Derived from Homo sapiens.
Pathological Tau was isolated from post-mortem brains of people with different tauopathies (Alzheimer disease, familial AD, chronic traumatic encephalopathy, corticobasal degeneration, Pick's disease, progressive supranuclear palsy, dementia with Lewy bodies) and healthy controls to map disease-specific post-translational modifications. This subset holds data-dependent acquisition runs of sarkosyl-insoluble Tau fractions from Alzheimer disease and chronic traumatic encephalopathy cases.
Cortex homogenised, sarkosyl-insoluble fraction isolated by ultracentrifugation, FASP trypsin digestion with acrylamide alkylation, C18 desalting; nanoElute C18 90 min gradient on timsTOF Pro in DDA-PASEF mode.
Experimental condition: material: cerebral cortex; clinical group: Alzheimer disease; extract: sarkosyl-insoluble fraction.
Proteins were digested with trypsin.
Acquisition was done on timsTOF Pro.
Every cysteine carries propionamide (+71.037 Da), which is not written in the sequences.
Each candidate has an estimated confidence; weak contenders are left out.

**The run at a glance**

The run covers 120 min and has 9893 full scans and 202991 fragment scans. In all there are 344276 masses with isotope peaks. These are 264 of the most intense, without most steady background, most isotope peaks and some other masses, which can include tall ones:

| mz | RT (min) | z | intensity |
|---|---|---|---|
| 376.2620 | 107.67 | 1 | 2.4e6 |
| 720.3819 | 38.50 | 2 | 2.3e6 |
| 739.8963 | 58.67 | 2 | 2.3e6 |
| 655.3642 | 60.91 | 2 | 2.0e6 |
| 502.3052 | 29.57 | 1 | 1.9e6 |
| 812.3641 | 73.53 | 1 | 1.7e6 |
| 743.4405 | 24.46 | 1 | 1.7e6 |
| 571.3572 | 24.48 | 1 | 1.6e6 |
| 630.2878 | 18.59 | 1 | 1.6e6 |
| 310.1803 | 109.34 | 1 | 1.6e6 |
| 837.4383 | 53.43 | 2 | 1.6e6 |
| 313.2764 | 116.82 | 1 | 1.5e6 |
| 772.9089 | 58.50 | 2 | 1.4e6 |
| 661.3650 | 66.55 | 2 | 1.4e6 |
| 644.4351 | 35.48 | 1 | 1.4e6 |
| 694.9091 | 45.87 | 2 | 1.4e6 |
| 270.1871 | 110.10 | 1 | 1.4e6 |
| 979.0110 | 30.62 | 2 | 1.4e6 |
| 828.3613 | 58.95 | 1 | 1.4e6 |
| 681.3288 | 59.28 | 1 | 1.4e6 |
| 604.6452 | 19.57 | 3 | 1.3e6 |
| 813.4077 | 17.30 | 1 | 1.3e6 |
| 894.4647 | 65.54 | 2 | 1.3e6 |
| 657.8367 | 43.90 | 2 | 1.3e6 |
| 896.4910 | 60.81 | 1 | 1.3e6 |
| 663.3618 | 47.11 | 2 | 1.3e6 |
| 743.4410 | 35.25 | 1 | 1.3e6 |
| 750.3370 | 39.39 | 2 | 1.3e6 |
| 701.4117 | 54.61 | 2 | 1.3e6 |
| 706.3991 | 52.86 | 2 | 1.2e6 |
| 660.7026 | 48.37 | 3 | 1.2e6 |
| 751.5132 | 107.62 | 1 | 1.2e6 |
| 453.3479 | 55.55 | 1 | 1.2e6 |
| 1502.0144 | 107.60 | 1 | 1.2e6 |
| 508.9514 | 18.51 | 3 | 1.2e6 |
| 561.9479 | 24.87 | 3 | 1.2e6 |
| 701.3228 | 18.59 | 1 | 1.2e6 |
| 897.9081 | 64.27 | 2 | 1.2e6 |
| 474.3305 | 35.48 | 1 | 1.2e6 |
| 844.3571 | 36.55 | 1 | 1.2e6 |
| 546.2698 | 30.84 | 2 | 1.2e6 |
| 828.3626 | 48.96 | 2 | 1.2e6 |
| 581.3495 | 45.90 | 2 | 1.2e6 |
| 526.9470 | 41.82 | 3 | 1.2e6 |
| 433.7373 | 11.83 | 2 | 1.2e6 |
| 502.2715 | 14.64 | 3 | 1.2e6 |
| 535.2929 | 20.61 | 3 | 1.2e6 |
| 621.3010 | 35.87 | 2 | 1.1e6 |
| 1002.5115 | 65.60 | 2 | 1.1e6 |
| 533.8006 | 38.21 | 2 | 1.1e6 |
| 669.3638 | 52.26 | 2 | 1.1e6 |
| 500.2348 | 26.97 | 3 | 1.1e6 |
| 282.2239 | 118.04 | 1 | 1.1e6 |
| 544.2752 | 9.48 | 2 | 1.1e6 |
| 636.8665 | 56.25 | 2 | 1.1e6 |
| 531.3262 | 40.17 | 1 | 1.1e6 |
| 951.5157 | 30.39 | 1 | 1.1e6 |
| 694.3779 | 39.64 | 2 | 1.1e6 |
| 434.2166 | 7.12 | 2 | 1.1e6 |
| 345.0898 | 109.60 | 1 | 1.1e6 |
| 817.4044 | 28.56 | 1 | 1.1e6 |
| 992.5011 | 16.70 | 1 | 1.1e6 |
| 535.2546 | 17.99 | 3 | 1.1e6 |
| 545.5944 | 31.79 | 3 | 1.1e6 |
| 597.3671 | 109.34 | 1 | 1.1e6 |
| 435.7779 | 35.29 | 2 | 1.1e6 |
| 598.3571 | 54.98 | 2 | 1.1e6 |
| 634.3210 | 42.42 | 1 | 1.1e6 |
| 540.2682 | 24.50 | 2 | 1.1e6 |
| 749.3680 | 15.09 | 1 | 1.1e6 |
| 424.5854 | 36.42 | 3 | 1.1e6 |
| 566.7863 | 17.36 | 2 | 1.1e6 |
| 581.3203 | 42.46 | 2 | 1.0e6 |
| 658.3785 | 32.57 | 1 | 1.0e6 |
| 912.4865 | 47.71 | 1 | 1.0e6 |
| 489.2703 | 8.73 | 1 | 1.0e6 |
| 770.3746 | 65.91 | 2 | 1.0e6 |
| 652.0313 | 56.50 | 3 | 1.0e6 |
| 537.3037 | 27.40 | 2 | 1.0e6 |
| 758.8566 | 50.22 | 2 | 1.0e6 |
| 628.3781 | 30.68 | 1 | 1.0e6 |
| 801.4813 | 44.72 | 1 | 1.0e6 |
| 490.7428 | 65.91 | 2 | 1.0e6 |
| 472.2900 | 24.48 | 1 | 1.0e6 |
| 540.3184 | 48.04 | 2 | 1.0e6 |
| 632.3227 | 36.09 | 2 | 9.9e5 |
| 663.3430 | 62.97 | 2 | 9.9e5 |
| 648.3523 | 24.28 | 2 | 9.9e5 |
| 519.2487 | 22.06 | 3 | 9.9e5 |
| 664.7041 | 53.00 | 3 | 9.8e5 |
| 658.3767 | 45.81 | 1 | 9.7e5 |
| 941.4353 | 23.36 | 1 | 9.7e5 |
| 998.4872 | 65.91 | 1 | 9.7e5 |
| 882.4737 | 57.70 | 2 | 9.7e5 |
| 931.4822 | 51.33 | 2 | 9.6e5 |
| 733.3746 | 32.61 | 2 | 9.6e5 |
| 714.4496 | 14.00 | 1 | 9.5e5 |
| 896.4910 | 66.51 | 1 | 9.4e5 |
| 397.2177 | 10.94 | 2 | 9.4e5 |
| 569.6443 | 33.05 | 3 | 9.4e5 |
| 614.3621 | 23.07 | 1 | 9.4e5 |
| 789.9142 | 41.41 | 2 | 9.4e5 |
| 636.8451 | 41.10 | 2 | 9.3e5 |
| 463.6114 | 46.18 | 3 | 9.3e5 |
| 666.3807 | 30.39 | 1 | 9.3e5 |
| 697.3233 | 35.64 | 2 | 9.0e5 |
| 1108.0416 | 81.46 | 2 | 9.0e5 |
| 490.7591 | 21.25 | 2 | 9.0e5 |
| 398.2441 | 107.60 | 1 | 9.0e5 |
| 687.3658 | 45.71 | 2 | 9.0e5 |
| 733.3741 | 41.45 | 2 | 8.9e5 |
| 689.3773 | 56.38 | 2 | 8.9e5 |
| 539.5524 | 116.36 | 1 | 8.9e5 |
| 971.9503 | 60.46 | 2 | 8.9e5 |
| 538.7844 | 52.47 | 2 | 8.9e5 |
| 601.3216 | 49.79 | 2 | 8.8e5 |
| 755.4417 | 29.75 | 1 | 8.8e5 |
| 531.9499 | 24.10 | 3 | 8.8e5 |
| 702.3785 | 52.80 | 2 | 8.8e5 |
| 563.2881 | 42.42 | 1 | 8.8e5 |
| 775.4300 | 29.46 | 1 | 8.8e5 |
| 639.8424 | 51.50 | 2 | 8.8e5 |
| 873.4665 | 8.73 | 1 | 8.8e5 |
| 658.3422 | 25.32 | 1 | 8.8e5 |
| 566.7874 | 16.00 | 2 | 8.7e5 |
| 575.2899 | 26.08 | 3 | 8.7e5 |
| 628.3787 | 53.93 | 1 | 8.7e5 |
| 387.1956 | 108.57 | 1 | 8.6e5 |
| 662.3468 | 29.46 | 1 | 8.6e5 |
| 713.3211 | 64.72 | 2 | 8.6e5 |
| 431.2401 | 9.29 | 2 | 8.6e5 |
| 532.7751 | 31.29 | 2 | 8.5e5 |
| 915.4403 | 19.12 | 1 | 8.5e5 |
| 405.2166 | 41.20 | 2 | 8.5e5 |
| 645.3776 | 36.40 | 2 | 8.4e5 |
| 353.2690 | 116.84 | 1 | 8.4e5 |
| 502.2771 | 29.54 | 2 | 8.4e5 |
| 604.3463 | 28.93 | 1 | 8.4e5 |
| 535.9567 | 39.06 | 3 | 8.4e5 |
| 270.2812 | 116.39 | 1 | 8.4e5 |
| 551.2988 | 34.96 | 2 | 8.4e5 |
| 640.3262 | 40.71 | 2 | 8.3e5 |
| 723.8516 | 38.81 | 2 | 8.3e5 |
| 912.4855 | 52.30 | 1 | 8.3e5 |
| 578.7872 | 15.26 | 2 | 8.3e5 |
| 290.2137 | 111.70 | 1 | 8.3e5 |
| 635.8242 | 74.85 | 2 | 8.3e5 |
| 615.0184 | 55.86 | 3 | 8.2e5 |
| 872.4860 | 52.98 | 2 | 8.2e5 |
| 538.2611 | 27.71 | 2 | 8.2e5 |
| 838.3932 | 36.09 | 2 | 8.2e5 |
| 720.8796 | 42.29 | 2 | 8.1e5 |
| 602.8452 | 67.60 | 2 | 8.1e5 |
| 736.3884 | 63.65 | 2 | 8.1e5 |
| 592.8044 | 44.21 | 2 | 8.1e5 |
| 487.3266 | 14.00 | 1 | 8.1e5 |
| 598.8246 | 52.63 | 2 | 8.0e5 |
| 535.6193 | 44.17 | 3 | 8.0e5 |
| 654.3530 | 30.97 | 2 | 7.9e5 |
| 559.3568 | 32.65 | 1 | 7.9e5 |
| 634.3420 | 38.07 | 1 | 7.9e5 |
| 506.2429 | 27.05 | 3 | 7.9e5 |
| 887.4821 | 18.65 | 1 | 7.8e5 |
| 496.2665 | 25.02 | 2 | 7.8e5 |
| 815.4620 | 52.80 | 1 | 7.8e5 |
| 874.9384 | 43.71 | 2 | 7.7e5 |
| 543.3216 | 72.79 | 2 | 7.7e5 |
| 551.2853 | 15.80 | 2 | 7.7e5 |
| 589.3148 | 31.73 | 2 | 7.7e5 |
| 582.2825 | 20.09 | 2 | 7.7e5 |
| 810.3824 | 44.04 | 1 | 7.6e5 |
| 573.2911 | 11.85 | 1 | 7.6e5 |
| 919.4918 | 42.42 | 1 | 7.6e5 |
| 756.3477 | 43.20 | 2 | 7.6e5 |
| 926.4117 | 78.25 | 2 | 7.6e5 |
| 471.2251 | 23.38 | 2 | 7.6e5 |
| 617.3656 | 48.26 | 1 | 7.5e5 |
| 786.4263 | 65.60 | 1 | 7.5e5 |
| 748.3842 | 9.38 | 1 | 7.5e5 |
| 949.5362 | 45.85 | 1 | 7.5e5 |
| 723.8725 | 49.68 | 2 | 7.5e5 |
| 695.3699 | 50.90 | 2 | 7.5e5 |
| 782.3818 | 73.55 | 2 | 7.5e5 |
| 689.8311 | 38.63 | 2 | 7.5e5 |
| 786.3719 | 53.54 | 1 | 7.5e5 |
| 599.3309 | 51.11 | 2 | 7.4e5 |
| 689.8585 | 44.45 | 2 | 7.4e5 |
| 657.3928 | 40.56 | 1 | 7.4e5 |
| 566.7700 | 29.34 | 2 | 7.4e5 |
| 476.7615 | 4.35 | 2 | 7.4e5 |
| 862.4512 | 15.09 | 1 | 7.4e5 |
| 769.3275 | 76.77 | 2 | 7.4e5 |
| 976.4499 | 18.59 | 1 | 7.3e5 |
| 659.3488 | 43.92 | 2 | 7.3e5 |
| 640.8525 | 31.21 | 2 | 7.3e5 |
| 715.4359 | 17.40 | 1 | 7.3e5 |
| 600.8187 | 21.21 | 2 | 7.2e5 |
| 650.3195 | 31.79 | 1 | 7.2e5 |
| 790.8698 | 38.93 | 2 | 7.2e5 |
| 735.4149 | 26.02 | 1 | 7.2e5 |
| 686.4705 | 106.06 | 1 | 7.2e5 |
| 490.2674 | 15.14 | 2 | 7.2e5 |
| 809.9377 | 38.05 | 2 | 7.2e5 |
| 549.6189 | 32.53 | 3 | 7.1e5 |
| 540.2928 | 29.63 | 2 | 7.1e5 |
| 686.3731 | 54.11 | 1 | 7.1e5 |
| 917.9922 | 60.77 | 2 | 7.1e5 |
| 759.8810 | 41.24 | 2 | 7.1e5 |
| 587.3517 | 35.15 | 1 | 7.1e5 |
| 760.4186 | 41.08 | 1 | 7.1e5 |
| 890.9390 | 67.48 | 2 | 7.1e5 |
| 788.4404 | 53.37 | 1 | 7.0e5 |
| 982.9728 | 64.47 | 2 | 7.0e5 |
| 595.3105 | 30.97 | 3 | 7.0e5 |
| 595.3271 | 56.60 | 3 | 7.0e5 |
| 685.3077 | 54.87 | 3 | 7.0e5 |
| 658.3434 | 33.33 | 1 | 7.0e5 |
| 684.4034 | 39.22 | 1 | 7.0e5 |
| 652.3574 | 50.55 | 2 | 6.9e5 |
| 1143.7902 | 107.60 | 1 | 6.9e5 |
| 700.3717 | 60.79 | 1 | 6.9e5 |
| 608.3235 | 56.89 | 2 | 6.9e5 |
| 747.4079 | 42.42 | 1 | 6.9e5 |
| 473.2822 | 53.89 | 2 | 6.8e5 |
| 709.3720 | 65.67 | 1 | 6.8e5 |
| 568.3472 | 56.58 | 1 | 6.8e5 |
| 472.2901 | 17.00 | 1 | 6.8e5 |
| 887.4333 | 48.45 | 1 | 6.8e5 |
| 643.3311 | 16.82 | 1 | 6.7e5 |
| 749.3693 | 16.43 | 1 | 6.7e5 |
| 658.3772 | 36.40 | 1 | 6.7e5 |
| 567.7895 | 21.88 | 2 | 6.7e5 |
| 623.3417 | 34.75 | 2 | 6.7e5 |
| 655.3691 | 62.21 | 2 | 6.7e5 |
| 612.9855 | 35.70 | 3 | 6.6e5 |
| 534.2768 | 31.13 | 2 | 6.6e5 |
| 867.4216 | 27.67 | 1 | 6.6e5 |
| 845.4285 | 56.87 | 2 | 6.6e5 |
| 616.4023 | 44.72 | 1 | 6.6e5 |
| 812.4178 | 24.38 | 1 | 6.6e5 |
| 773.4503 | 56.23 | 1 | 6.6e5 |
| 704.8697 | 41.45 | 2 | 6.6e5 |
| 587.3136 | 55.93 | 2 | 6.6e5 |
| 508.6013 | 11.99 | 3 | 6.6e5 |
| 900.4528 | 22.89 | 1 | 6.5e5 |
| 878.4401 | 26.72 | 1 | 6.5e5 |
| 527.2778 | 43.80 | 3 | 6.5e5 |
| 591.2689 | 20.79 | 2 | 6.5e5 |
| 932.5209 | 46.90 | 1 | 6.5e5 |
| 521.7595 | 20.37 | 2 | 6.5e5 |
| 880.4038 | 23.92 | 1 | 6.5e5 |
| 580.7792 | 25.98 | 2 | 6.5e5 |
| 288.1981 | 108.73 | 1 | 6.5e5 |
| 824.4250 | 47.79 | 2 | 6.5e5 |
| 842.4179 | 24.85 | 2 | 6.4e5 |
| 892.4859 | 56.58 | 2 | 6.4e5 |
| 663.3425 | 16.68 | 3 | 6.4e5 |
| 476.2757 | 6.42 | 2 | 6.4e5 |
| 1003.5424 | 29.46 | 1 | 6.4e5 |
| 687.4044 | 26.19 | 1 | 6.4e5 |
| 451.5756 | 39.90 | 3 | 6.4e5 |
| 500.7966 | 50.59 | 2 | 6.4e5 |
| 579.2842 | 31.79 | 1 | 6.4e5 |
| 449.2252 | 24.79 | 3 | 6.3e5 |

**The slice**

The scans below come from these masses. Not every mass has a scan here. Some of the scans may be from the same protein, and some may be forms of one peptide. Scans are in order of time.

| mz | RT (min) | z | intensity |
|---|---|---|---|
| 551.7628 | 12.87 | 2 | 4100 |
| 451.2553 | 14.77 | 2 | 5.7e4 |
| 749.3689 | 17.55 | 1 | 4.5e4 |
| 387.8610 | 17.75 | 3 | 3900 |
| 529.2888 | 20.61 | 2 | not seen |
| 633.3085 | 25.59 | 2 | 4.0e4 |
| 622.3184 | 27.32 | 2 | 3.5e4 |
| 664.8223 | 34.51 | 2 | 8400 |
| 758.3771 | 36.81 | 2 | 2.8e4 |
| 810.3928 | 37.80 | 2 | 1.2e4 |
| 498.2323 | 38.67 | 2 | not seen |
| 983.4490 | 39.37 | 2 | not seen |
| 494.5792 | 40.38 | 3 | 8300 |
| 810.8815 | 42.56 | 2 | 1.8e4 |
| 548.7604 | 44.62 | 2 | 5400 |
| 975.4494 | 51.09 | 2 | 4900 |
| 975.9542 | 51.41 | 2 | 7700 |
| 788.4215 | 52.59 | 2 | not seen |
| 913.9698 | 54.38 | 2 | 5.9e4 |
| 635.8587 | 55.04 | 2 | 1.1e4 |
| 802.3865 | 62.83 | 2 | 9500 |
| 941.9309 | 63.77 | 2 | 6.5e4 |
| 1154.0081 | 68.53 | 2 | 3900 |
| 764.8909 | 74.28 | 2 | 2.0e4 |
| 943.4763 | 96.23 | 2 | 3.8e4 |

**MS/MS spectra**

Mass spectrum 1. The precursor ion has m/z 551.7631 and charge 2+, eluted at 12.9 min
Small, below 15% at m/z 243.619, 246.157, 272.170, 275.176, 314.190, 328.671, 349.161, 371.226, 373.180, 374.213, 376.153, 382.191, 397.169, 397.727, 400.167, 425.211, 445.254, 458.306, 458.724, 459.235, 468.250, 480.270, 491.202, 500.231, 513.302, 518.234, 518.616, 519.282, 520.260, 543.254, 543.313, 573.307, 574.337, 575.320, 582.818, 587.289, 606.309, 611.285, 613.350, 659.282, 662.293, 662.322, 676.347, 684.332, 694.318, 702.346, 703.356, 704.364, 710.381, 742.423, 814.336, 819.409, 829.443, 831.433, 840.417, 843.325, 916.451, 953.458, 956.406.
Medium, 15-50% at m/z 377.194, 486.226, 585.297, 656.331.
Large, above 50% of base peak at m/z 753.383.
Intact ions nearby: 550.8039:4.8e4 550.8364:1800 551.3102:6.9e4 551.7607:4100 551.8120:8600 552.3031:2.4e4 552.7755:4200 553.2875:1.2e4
Call: GEYPAVHCR (99%)
From: Solute carrier family 15 member 2 (SLC15A2, Q16348)
Peak labels: 328.671: y5++, 349.161: y2, 377.194: y6++, 458.724: y7++, 486.226: y3, 518.234: b5, 543.254: precursor-NH3++, 585.297: y4, 656.331: y5, 753.383: y6, 916.451: y7

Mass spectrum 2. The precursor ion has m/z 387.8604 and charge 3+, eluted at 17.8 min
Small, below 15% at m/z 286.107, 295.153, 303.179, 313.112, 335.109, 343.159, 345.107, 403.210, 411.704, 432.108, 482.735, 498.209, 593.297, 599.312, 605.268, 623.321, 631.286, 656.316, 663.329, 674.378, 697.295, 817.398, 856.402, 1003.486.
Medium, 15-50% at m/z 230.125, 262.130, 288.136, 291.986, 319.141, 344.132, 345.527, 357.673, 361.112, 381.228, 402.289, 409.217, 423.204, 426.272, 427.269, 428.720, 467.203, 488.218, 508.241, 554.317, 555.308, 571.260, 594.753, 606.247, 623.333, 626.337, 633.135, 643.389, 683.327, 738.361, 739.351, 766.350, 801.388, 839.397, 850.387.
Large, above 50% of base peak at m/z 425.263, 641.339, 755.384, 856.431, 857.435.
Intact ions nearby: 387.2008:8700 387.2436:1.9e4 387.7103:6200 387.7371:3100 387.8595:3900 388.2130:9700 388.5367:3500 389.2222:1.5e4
Call: ASFTNSELHR (99%)
From: Tyrosine-protein phosphatase non-receptor type 23 (PTPN23, Q9H3S7)
Peak labels: 288.136: b3-H2O, 295.153: y2-NH3, 425.263: y3, 428.720: y7++, 641.339: y5, 738.361: y6-NH3, 755.384: y6, 839.397: y7-NH3, 856.431: y7, 857.435: y7 isotope

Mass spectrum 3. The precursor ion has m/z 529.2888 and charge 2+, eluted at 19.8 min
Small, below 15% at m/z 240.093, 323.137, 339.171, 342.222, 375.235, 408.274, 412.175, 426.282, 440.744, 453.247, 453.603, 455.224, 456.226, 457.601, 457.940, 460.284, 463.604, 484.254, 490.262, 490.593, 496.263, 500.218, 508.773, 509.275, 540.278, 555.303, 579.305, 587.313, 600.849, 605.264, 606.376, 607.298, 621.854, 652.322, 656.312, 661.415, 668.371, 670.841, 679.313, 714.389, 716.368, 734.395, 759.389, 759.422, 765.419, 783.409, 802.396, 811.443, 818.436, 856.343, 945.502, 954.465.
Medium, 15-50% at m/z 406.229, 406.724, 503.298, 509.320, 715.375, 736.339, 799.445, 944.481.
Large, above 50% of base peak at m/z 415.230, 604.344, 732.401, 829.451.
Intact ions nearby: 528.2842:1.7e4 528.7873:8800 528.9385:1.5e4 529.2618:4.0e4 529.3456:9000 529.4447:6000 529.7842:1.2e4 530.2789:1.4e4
Call: IDPQTQVTR (99%)
From: DCC-interacting protein 13-alpha (APPL1, Q9UKG1)
Peak labels: 375.235: y3, 406.229: y7-H2O++, 415.230: y7++, 455.224: int. PQTQ, 503.298: y4, 587.313: y5-NH3, 604.344: y5, 714.389: y6-H2O, 715.375: y6-NH3, 732.401: y6, 811.443: y7-H2O, 829.451: y7, 944.481: y8

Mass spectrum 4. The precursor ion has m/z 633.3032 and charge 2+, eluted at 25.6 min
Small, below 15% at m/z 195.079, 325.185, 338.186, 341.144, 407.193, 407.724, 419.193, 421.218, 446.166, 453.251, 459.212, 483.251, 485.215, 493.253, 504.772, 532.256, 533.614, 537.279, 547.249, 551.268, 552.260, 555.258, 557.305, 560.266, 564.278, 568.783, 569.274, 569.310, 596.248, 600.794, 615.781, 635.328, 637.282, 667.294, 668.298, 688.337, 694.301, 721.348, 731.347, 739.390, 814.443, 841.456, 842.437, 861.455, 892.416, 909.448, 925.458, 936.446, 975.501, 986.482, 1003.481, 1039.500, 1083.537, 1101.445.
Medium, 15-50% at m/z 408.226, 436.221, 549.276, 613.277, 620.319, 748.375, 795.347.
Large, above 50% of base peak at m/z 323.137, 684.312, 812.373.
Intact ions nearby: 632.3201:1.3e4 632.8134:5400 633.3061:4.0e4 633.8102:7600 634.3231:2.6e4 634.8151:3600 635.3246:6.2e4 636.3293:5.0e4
Call: unassigned

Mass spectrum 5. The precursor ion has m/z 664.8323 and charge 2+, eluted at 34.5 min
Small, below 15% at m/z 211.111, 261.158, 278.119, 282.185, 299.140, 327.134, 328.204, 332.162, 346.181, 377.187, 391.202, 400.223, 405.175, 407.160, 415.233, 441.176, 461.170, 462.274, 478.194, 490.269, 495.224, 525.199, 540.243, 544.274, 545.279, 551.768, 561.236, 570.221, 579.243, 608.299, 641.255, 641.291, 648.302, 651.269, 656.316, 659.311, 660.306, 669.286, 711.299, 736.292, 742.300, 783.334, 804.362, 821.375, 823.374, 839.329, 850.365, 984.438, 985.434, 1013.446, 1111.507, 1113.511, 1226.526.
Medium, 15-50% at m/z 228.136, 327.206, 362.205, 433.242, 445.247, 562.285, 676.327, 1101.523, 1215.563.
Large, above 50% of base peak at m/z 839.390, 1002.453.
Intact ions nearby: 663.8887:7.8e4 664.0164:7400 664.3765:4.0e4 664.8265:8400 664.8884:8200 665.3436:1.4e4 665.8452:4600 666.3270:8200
Call: INVYYNEATGGK (99%)
From: Tubulin beta-4B chain (TUBB4B, P68371)
Peak labels: 211.111: b2-NH3, 228.136: b2, 261.158: y3, 299.140: int. YY-CO, 327.134: int. YY, 327.206: b3, 362.205: y4, 407.160: int. YNE, 415.233: y5-H2O, 433.242: y5, 441.176: int. YYN, 462.274: a4, 478.194: int. YNEA, 490.269: b4, 544.274: y6-H2O, 562.285: y6, 570.221: int. YYNE, 656.316: precursor-NH3++, 659.311: y7-NH3, 676.327: y7, 821.375: y8-H2O, 839.390: y8, 984.438: y9-H2O, 985.434: y9-NH3, 1002.453: y9, 1101.523: y10, 1215.563: y11

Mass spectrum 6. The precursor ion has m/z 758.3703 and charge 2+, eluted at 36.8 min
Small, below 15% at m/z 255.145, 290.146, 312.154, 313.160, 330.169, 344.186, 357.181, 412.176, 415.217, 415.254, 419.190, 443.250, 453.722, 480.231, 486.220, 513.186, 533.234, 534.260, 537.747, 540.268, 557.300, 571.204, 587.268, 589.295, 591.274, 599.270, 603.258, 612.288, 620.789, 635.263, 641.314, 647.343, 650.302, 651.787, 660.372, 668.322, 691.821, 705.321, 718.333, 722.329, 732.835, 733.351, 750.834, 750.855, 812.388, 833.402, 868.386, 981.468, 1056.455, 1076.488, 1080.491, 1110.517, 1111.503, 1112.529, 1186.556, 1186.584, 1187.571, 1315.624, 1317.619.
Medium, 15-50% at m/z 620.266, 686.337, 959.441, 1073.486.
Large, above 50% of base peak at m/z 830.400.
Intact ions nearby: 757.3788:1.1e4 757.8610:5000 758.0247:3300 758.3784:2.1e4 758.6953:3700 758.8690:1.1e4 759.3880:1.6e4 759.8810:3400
Call: VTELNEPLSNEDR (99%)
From: 14-3-3 protein eta (YWHAH, Q04917)
Peak labels: 290.146: y2, 312.154: b3-H2O, 330.169: b3, 415.254: a4, 419.190: y3, 443.250: b4, 480.231: y8++, 486.220: int. ELNE, 533.234: y4, 540.268: b5-NH3, 557.300: b5, 620.266: y5, 668.322: b6-H2O, 686.337: b6, 733.351: y6, 812.388: y7-H2O, 830.400: y7, 959.441: y8, 1056.455: y9-NH3, 1073.486: y9, 1186.556: y10, 1315.624: y11

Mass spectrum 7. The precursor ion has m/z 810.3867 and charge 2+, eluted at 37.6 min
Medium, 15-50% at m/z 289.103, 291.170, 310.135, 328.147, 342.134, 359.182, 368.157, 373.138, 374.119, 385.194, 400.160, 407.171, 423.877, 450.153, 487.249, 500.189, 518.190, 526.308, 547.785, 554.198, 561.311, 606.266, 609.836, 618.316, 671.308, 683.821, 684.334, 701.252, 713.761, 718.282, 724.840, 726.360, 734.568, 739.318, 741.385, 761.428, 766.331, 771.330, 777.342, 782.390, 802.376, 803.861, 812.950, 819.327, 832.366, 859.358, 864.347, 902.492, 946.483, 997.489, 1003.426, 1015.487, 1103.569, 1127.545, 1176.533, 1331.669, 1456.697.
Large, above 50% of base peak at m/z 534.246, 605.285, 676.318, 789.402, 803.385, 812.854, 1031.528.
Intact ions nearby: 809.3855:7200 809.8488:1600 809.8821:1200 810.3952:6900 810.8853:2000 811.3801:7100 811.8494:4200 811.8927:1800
Call: CNTQAELLAAGCQR (99%)
From: Integrin beta-4 (ITGB4, P16144)
Peak labels: 500.189: b4-H2O, 534.246: y4, 605.285: y5, 676.318: y6, 701.252: b6-NH3, 718.282: b6, 789.402: y7, 902.492: y8, 1015.487: b9, 1031.528: y9, 1331.669: y12

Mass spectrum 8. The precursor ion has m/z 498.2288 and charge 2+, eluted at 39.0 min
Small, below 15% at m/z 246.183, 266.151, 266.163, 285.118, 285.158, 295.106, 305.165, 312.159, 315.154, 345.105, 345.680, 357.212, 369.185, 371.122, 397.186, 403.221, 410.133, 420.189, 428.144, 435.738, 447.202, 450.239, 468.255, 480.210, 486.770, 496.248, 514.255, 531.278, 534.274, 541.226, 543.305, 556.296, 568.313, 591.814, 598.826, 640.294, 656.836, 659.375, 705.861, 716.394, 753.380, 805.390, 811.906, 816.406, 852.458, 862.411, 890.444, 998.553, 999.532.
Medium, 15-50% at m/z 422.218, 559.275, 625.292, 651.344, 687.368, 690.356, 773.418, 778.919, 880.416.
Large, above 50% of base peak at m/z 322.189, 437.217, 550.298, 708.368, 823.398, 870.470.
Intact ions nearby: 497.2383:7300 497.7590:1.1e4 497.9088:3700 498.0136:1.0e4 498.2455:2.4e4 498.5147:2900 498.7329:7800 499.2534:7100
Call: DGDGRISFE (85%) or DGDGIRSFE (10%)
Two adjacent residues could be the other way round.
From: Calcineurin subunit B type 1 (PPP3R1, P63098)
Peak labels (top candidate): 345.105: b4, 345.680: y6-H2O++, 651.344: y5, 690.356: y6-H2O, 708.368: y6, 805.390: y7-H2O, 823.398: y7, 862.411: y8-H2O, 880.416: y8

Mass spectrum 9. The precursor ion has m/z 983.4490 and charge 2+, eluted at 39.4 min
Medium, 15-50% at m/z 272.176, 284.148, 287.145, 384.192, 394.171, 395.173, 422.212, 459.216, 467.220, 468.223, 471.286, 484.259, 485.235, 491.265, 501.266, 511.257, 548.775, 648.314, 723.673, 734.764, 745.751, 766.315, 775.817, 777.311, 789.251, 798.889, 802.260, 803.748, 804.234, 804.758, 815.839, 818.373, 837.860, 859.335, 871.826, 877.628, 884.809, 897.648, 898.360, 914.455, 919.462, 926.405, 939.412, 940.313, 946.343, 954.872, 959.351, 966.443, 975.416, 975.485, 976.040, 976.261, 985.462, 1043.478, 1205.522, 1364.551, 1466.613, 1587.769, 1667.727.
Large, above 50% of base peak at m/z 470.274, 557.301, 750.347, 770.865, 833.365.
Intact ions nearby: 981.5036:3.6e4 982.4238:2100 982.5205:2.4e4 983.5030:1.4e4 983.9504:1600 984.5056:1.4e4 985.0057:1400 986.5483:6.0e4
Call: AQTTVTCM[Oxidation]ENGWSPTPR (99%)
From: Complement factor H (CFH, P08603)
Peak labels: 272.176: y2, 384.192: b4-H2O, 470.274: y4, 501.266: b5, 557.301: y5, 833.365: y14++, 914.455: y8, 939.412: y16-NH3++, 1043.478: y9, 1364.551: y11

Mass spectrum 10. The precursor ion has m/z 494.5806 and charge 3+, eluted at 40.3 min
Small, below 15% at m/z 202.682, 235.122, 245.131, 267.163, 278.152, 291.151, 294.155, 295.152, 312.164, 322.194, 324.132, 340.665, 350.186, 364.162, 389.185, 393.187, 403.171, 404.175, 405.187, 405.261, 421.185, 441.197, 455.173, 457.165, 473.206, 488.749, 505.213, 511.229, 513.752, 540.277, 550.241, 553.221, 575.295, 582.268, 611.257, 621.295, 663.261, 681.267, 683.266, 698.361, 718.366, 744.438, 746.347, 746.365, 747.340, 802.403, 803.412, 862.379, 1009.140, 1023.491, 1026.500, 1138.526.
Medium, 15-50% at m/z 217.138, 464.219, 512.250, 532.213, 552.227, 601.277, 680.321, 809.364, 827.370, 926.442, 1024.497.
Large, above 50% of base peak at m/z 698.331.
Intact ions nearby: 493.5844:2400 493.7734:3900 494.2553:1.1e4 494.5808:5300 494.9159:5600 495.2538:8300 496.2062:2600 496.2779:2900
Call: MIVDPVEPHGEMK (99%)
From: Transcription intermediary factor 1-beta (TRIM28, Q13263)
Peak labels: 217.138: a2, 245.131: b2, 278.152: y2, 324.132: int. HGE, 340.665: y6-H2O++, 364.162: int. EPH, 389.185: y3-H2O, 405.187: y7-H2O++, 421.185: int. EPHG, 441.197: int. DPVE, 455.173: int. HGEM, 464.219: y4, 512.250: y9++, 552.227: int. PHGEM, 601.277: y5, 680.321: y6-H2O, 698.331: y6, 809.364: y7-H2O, 827.370: y7, 926.442: y8, 1023.491: y9, 1138.526: y10

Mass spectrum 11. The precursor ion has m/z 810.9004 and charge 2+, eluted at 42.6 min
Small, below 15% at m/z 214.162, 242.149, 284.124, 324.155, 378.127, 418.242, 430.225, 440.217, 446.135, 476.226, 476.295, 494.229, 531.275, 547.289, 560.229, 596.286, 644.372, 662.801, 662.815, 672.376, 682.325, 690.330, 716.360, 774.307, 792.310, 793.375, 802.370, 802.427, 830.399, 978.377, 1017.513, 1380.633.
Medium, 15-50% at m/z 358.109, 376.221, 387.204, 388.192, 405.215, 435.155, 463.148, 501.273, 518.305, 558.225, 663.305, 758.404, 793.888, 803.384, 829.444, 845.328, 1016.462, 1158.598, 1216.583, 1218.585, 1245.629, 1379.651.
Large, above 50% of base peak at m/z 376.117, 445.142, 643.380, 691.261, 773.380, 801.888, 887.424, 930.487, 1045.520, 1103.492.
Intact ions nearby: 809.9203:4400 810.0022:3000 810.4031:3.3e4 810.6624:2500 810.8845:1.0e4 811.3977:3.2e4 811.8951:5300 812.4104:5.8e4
Call: QIYLSENPEETAAR (99%)
From: DCC-interacting protein 13-alpha (APPL1, Q9UKG1)
Peak labels: 242.149: b2, 387.204: b3-H2O, 388.192: b3-NH3, 405.215: b3, 418.242: y4, 501.273: b4-NH3, 518.305: b4, 547.289: y5, 690.330: y12++, 716.360: b6-H2O, 773.380: y7, 801.888: precursor-H2O++, 802.370: precursor-NH3++, 830.399: b7-H2O, 887.424: y8, 1016.462: y9, 1103.492: y10, 1216.583: y11, 1379.651: y12

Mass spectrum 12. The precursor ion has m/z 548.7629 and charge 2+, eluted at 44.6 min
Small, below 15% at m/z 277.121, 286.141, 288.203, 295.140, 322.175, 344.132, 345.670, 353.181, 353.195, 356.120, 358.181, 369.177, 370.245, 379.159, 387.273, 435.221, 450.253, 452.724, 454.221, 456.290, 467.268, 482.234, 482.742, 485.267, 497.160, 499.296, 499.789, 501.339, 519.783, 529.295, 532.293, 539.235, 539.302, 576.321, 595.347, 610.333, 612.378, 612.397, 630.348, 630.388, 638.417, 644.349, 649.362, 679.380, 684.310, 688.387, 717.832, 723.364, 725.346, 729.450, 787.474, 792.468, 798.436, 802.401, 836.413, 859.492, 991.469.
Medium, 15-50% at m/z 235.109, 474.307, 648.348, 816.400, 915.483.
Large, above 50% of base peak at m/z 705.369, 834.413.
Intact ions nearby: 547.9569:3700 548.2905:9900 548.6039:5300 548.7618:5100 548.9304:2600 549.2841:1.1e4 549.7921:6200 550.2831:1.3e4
Call: DFEGCSVLR (99%)
From: Tyrosine-protein phosphatase non-receptor type 23 (PTPN23, Q9H3S7)
Peak labels: 235.109: a2, 288.203: y2, 353.195: y6++, 370.245: y3-NH3, 387.273: y3, 456.290: y4-H2O, 474.307: y4, 482.234: y8-H2O++, 630.348: y5-H2O, 648.348: y5, 705.369: y6, 816.400: y7-H2O, 834.413: y7

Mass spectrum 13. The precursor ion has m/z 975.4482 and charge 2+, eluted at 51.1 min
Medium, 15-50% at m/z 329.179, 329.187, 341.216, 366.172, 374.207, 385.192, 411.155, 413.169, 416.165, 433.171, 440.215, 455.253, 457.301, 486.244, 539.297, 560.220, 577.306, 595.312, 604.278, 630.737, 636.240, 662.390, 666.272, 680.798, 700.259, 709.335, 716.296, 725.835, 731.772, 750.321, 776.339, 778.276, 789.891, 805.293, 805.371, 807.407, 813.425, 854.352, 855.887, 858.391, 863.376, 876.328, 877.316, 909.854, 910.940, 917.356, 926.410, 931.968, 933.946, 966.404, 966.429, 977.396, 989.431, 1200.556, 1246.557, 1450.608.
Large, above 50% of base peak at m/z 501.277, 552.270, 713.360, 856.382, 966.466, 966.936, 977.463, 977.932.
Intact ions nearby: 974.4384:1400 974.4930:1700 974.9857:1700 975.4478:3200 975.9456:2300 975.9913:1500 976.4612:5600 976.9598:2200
Call: AQTTVTCMENGWSPTPR (60%) or something unlisted (40%)
From: Complement factor H (CFH, P08603), if the peptide is right
Peak labels: 501.277: b5, 539.297: y5-H2O, 666.272: y11-NH3++, 966.429: precursor-H2O++, 966.936: precursor-NH3++

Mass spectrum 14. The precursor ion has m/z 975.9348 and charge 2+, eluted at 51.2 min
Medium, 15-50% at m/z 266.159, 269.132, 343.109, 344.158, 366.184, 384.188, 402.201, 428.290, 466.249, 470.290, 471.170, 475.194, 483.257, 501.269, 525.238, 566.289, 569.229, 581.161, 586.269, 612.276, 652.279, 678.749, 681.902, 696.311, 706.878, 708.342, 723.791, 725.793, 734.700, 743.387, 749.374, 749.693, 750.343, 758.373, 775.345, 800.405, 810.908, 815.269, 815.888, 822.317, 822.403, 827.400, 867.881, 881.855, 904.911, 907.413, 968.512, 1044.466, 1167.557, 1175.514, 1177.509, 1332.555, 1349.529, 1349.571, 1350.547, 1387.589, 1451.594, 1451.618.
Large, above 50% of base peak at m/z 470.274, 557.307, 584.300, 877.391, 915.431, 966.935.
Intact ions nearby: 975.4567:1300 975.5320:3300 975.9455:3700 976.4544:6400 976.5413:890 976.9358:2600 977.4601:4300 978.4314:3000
Against scan 9, the neutral mass is about 15.03 Da lighter. Shared peaks include that scan's b5, y4 and y5.
Call: AQTTVTCMEN[Deamidated]GWSPTPR (99%)
From: Complement factor H (CFH, P08603)
Peak labels: 384.188: b4-H2O, 402.201: b4, 470.274: y4, 483.257: b5-H2O, 501.269: b5, 557.307: y5, 584.300: b6-H2O, 743.387: y6, 775.345: y13++, 800.405: y7, 867.881: y15-NH3++, 907.413: b8, 915.431: y8, 966.935: precursor-H2O++, 1044.466: y9, 1175.514: y10, 1332.555: y11-NH3, 1349.571: y11

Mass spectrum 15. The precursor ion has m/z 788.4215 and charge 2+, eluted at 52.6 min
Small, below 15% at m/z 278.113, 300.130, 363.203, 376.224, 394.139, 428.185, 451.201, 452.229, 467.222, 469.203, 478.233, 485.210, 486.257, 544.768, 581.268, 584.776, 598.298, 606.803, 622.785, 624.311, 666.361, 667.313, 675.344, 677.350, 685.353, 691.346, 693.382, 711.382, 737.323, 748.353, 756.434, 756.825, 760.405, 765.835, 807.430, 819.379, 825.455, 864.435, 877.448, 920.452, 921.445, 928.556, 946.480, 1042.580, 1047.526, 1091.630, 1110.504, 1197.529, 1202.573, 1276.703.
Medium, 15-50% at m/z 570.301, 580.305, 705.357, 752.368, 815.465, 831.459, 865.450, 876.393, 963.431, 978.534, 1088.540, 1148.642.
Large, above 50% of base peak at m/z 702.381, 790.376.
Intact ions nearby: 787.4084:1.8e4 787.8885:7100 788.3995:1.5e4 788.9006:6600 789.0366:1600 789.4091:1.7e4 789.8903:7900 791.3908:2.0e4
Call: NGQQGIIIQNFSTR (99%)
From: Neuronal growth regulator 1 (NEGR1, Q7Z3B1)
Peak labels: 300.130: b3, 363.203: y3, 428.185: b4, 485.210: b5, 570.301: a6, 581.268: b6-NH3, 598.298: b6, 624.311: y5, 711.382: b7, 752.368: y6, 807.430: b8-NH3, 865.450: y7, 978.534: y8, 1091.630: y9, 1148.642: y10, 1276.703: y11

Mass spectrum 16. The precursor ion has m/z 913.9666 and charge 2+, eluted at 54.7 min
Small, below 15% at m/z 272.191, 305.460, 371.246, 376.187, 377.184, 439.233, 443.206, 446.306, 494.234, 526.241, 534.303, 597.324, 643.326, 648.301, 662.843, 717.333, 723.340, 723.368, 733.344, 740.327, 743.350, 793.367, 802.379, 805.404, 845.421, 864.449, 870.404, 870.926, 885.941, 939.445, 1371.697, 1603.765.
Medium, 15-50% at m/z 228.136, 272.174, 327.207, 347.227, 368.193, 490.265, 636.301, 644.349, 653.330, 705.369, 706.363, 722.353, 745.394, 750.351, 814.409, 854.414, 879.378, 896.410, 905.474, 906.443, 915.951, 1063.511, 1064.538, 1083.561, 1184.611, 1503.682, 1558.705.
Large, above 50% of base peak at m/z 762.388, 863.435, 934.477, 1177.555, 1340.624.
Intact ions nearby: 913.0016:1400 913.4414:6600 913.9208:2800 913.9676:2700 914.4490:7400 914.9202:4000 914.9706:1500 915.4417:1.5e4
Call: INVYYN[Ammonia-loss]EATGGKYVPR (45%) or something unlisted (55%)
From: Tubulin beta-4B chain (TUBB4B, P68371), if the peptide is right
Peak labels: 228.136: b2, 272.174: y2, 327.207: b3, 371.246: y3, 490.265: b4, 534.303: y4, 636.301: b5-NH3, 653.330: b5, 722.353: a6, 750.351: b6, 879.378: b7

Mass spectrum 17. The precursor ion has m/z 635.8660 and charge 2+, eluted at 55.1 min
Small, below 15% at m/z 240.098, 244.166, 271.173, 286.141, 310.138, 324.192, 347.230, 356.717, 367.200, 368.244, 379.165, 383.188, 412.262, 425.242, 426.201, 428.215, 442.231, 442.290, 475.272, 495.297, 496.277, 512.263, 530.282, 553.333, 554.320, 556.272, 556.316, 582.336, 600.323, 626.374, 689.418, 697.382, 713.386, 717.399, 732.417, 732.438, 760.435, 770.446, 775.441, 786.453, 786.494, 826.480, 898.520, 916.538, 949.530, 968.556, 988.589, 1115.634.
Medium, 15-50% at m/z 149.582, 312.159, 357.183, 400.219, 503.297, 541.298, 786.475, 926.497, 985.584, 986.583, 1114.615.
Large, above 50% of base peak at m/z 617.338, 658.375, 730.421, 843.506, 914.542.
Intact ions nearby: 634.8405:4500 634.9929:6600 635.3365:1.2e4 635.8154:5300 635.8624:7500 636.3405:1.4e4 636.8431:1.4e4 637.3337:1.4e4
Call: GVEAALINTNLR (99%)
From: Long-chain fatty acid transport protein 4 (SLC27A4, Q6P1M0)
Peak labels: 271.173: y2-NH3, 286.141: b3, 357.183: b4, 400.219: a5, 428.215: b5, 503.297: y4, 541.298: b6, 617.338: y5, 713.386: y6-NH3, 730.421: y6, 826.480: y7-NH3, 843.506: y7, 914.542: y8, 968.556: y9-NH3, 985.584: y9, 986.583: y9 isotope, 1114.615: y10

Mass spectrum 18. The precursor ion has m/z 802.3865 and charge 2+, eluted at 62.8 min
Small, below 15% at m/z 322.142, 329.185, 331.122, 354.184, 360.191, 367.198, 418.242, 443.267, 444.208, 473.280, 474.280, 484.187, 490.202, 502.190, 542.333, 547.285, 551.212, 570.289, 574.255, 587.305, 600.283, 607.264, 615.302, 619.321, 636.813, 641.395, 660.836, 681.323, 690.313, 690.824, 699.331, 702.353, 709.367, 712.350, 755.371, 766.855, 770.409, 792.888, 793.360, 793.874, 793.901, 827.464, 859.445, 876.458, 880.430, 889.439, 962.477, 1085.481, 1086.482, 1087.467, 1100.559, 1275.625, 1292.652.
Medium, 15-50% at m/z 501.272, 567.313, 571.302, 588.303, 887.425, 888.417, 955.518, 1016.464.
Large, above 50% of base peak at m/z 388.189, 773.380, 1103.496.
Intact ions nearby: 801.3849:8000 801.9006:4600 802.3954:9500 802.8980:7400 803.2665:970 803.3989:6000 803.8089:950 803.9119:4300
Against scan 11, this peptide measures about 17.03 Da lighter. Shared peaks include that scan's y4, y5, y7, y8, y9 and y10. Shifted by that mass: scan 11's b3 to 388.189, b4 to 501.272.
Call: [Gln->pyro-Glu]-QIYLSENPEETAAR (99%)
From: DCC-interacting protein 13-alpha (APPL1, Q9UKG1)
Peak labels: 360.191: a3, 388.189: b3, 418.242: y4, 444.208: int. LSEN, 473.280: a4, 501.272: b4, 547.285: y5, 570.289: b5-H2O, 588.303: b5, 600.283: y11-NH3++, 681.323: y12-H2O++, 699.331: b6-H2O, 755.371: y7-H2O, 773.380: y7, 793.874: precursor-NH3++, 887.425: y8, 1016.464: y9, 1085.481: y10-H2O, 1086.482: y10-NH3, 1103.496: y10

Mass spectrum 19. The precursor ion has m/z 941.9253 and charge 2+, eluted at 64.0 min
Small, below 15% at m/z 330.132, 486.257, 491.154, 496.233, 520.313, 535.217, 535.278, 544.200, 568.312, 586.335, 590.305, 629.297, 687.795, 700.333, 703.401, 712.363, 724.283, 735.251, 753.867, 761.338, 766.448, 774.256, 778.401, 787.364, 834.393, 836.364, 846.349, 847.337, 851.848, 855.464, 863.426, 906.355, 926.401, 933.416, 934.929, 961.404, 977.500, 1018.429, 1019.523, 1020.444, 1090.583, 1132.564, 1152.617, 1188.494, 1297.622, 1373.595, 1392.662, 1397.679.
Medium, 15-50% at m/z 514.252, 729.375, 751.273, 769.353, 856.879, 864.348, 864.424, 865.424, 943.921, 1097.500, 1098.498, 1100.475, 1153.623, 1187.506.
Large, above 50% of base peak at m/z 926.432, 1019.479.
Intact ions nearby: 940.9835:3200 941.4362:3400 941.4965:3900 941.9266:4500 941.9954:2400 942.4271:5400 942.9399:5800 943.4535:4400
Call: SCDNPYIPN[Deamidated]GDYSPLR (45%) or something unlisted (55%)
From: Complement factor H (CFH, P08603), if the peptide is right
Peak labels: 491.154: b4, 751.273: b6, 753.867: y13++, 836.364: a7, 846.349: b7-H2O, 847.337: b7-NH3, 864.348: b7, 933.416: precursor-NH3++, 961.404: b8, 1019.479: y9, 1132.564: y10, 1392.662: y12

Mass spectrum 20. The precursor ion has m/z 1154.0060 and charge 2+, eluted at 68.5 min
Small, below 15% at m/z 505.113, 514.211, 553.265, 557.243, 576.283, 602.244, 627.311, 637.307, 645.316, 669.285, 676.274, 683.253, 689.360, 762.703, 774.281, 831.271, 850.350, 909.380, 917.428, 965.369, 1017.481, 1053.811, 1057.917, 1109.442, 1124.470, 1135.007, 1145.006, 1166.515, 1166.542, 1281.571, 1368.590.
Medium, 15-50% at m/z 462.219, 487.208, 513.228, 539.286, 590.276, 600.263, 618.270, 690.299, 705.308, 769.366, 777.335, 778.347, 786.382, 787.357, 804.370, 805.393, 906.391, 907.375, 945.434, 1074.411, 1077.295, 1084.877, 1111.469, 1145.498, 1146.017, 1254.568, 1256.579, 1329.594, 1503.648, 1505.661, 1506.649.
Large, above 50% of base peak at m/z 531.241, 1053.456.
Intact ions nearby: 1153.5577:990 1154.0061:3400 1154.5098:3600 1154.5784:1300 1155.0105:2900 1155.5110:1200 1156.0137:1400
Call: SESNLSSVCYIFESNNEGEK (99%)
From: DCC-interacting protein 13-alpha (APPL1, Q9UKG1)
Peak labels: 462.219: y4, 513.228: b5-H2O, 514.211: b5-NH3, 531.241: b5, 553.265: int. YIFE, 590.276: a6, 600.263: b6-H2O, 618.270: b6, 690.299: y6, 705.308: b7, 777.335: y7, 787.357: b8-NH3, 804.370: b8, 906.391: y8, 945.434: y16++, 1053.456: y9, 1124.470: b10-NH3, 1145.006: precursor-H2O++, 1145.498: precursor-NH3++, 1166.542: y10, 1254.568: b11, 1329.594: y11, 1503.648: y12

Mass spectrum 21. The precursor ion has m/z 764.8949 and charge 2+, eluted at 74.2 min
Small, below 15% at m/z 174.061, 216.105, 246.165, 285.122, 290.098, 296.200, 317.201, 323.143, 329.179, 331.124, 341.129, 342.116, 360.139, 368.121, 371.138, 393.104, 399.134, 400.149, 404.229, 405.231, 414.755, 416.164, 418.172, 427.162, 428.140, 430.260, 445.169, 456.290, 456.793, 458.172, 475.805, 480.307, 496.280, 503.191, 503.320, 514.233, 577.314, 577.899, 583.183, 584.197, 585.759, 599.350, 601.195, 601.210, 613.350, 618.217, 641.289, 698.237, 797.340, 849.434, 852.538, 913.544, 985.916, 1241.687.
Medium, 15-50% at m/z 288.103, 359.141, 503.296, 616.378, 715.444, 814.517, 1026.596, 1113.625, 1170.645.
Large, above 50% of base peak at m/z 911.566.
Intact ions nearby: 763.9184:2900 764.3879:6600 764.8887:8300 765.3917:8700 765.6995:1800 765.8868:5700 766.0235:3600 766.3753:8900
Call: [Acetyl]-MNAGSDPVVIVSAAR (99%)
From: Acetyl-CoA acetyltransferase, cytosolic (ACAT2, Q9BWD1)
Peak labels: 174.061: b1, 288.103: b2, 296.200: int. PVV, 331.124: int. AGSD, 341.129: b3-H2O, 342.116: b3-NH3, 359.141: b3, 399.134: b4-NH3, 404.229: y4, 416.164: b4, 456.290: y9++, 503.191: b5, 503.296: y5, 577.314: y12-NH3++, 599.350: y6-NH3, 601.195: b6-NH3, 616.378: y6, 618.217: b6, 698.237: b7-NH3, 715.444: y7, 814.517: y8, 911.566: y9, 1026.596: y10, 1113.625: y11, 1170.645: y12, 1241.687: y13

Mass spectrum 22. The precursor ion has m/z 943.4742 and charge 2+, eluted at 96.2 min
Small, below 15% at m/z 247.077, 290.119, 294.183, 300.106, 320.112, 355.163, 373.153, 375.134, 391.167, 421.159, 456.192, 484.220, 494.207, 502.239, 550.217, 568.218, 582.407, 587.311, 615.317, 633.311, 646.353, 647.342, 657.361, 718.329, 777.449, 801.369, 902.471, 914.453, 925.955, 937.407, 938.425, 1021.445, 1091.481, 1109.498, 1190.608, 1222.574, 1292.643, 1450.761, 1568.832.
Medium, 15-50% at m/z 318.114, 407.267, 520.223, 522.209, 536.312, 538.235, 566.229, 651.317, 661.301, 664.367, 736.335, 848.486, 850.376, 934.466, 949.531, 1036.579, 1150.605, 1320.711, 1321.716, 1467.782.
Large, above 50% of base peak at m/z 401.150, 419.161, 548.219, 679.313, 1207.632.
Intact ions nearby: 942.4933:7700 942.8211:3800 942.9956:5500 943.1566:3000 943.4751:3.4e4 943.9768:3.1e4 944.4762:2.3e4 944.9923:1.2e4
Call: [Formyl]-MSATFIGNSTAIQELFK (85%) or something unlisted (15%)
From: Tubulin beta-4B chain (TUBB4B, P68371) (or a close relative)
Peak labels: 247.077: b2, 290.119: a3, 294.183: y2, 300.106: b3-H2O, 318.114: b3, 391.167: a4, 401.150: b4-H2O, 407.267: y3, 419.161: b4, 536.312: y4, 538.235: a5, 548.219: b5-H2O, 566.229: b5, 646.353: y5-H2O, 647.342: y5-NH3, 651.317: a6, 661.301: b6-H2O, 664.367: y5, 679.313: b6, 718.329: b7-H2O, 736.335: b7, 777.449: y6, 848.486: y7, 850.376: b8, 934.466: precursor-H2O++, 937.407: b9, 949.531: y8, 1021.445: b10-NH3, 1036.579: y9, 1091.481: b11-H2O, 1109.498: b11, 1150.605: y10, 1190.608: y11-NH3, 1207.632: y11, 1222.574: b12, 1320.711: y12, 1321.716: y12 isotope, 1450.761: y13-NH3, 1467.782: y13, 1568.832: y14

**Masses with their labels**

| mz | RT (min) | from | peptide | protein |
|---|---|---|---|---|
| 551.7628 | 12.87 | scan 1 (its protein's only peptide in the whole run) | GEYPAVHCR | SLC15A2 (rests on one peptide) |
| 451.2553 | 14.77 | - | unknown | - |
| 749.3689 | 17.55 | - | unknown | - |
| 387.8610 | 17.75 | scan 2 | ASFTNSELHR | PTPN23 |
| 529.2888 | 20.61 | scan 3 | IDPQTQVTR | APPL1 |
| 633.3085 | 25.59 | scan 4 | unknown | - |
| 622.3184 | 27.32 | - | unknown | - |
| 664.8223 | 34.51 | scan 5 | INVYYNEATGGK | TUBB4B |
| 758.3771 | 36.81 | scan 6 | VTELNEPLSNEDR | YWHAH |
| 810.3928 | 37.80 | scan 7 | CNTQAELLAAGCQR | ITGB4 |
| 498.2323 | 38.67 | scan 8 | DGDGRISFE | PPP3R1 |
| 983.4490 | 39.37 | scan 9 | AQTTVTCM[Oxidation]ENGWSPTPR | CFH |
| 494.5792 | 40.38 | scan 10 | MIVDPVEPHGEMK | TRIM28 |
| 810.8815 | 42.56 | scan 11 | QIYLSENPEETAAR | APPL1 |
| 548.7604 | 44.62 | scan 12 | DFEGCSVLR | PTPN23 |
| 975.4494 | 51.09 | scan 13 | AQTTVTCMENGWSPTPR (uncertain) | CFH, if the peptide is right |
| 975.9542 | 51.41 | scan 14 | AQTTVTCMEN[Deamidated]GWSPTPR | CFH |
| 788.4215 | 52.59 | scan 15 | NGQQGIIIQNFSTR | NEGR1 |
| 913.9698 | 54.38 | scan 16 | INVYYN[Ammonia-loss]EATGGKYVPR (only a guess) | TUBB4B, if the peptide is right |
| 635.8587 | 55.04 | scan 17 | GVEAALINTNLR | SLC27A4 |
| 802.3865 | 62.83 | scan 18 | [Gln->pyro-Glu]-QIYLSENPEETAAR | APPL1 |
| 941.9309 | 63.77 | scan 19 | SCDNPYIPN[Deamidated]GDYSPLR (only a guess) | CFH, if the peptide is right |
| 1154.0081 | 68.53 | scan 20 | SESNLSSVCYIFESNNEGEK | APPL1 |
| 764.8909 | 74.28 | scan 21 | [Acetyl]-MNAGSDPVVIVSAAR | ACAT2 |
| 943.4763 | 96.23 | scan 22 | [Formyl]-MSATFIGNSTAIQELFK | TUBB4B (or a close relative) |

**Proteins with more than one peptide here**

- Scans 2 and 12: 2 peptides of Tyrosine-protein phosphatase non-receptor type 23 (PTPN23, Q9H3S7). These scans cover residues 61-69 and 508-517 of its 1636 residues.
- Scans 3, 11, 18 and 20: 3 peptides of DCC-interacting protein 13-alpha (APPL1, Q9UKG1). These scans cover residues 376-389, 555-563 and 595-614 of its 709 residues.
- Scans 5 and 22: 2 peptides of Tubulin beta-4B chain (TUBB4B, P68371). These scans cover residues 47-58 and 363-379 of its 445 residues. 1 of the peptides could also come from a close relative. Scan 16 may belong here too.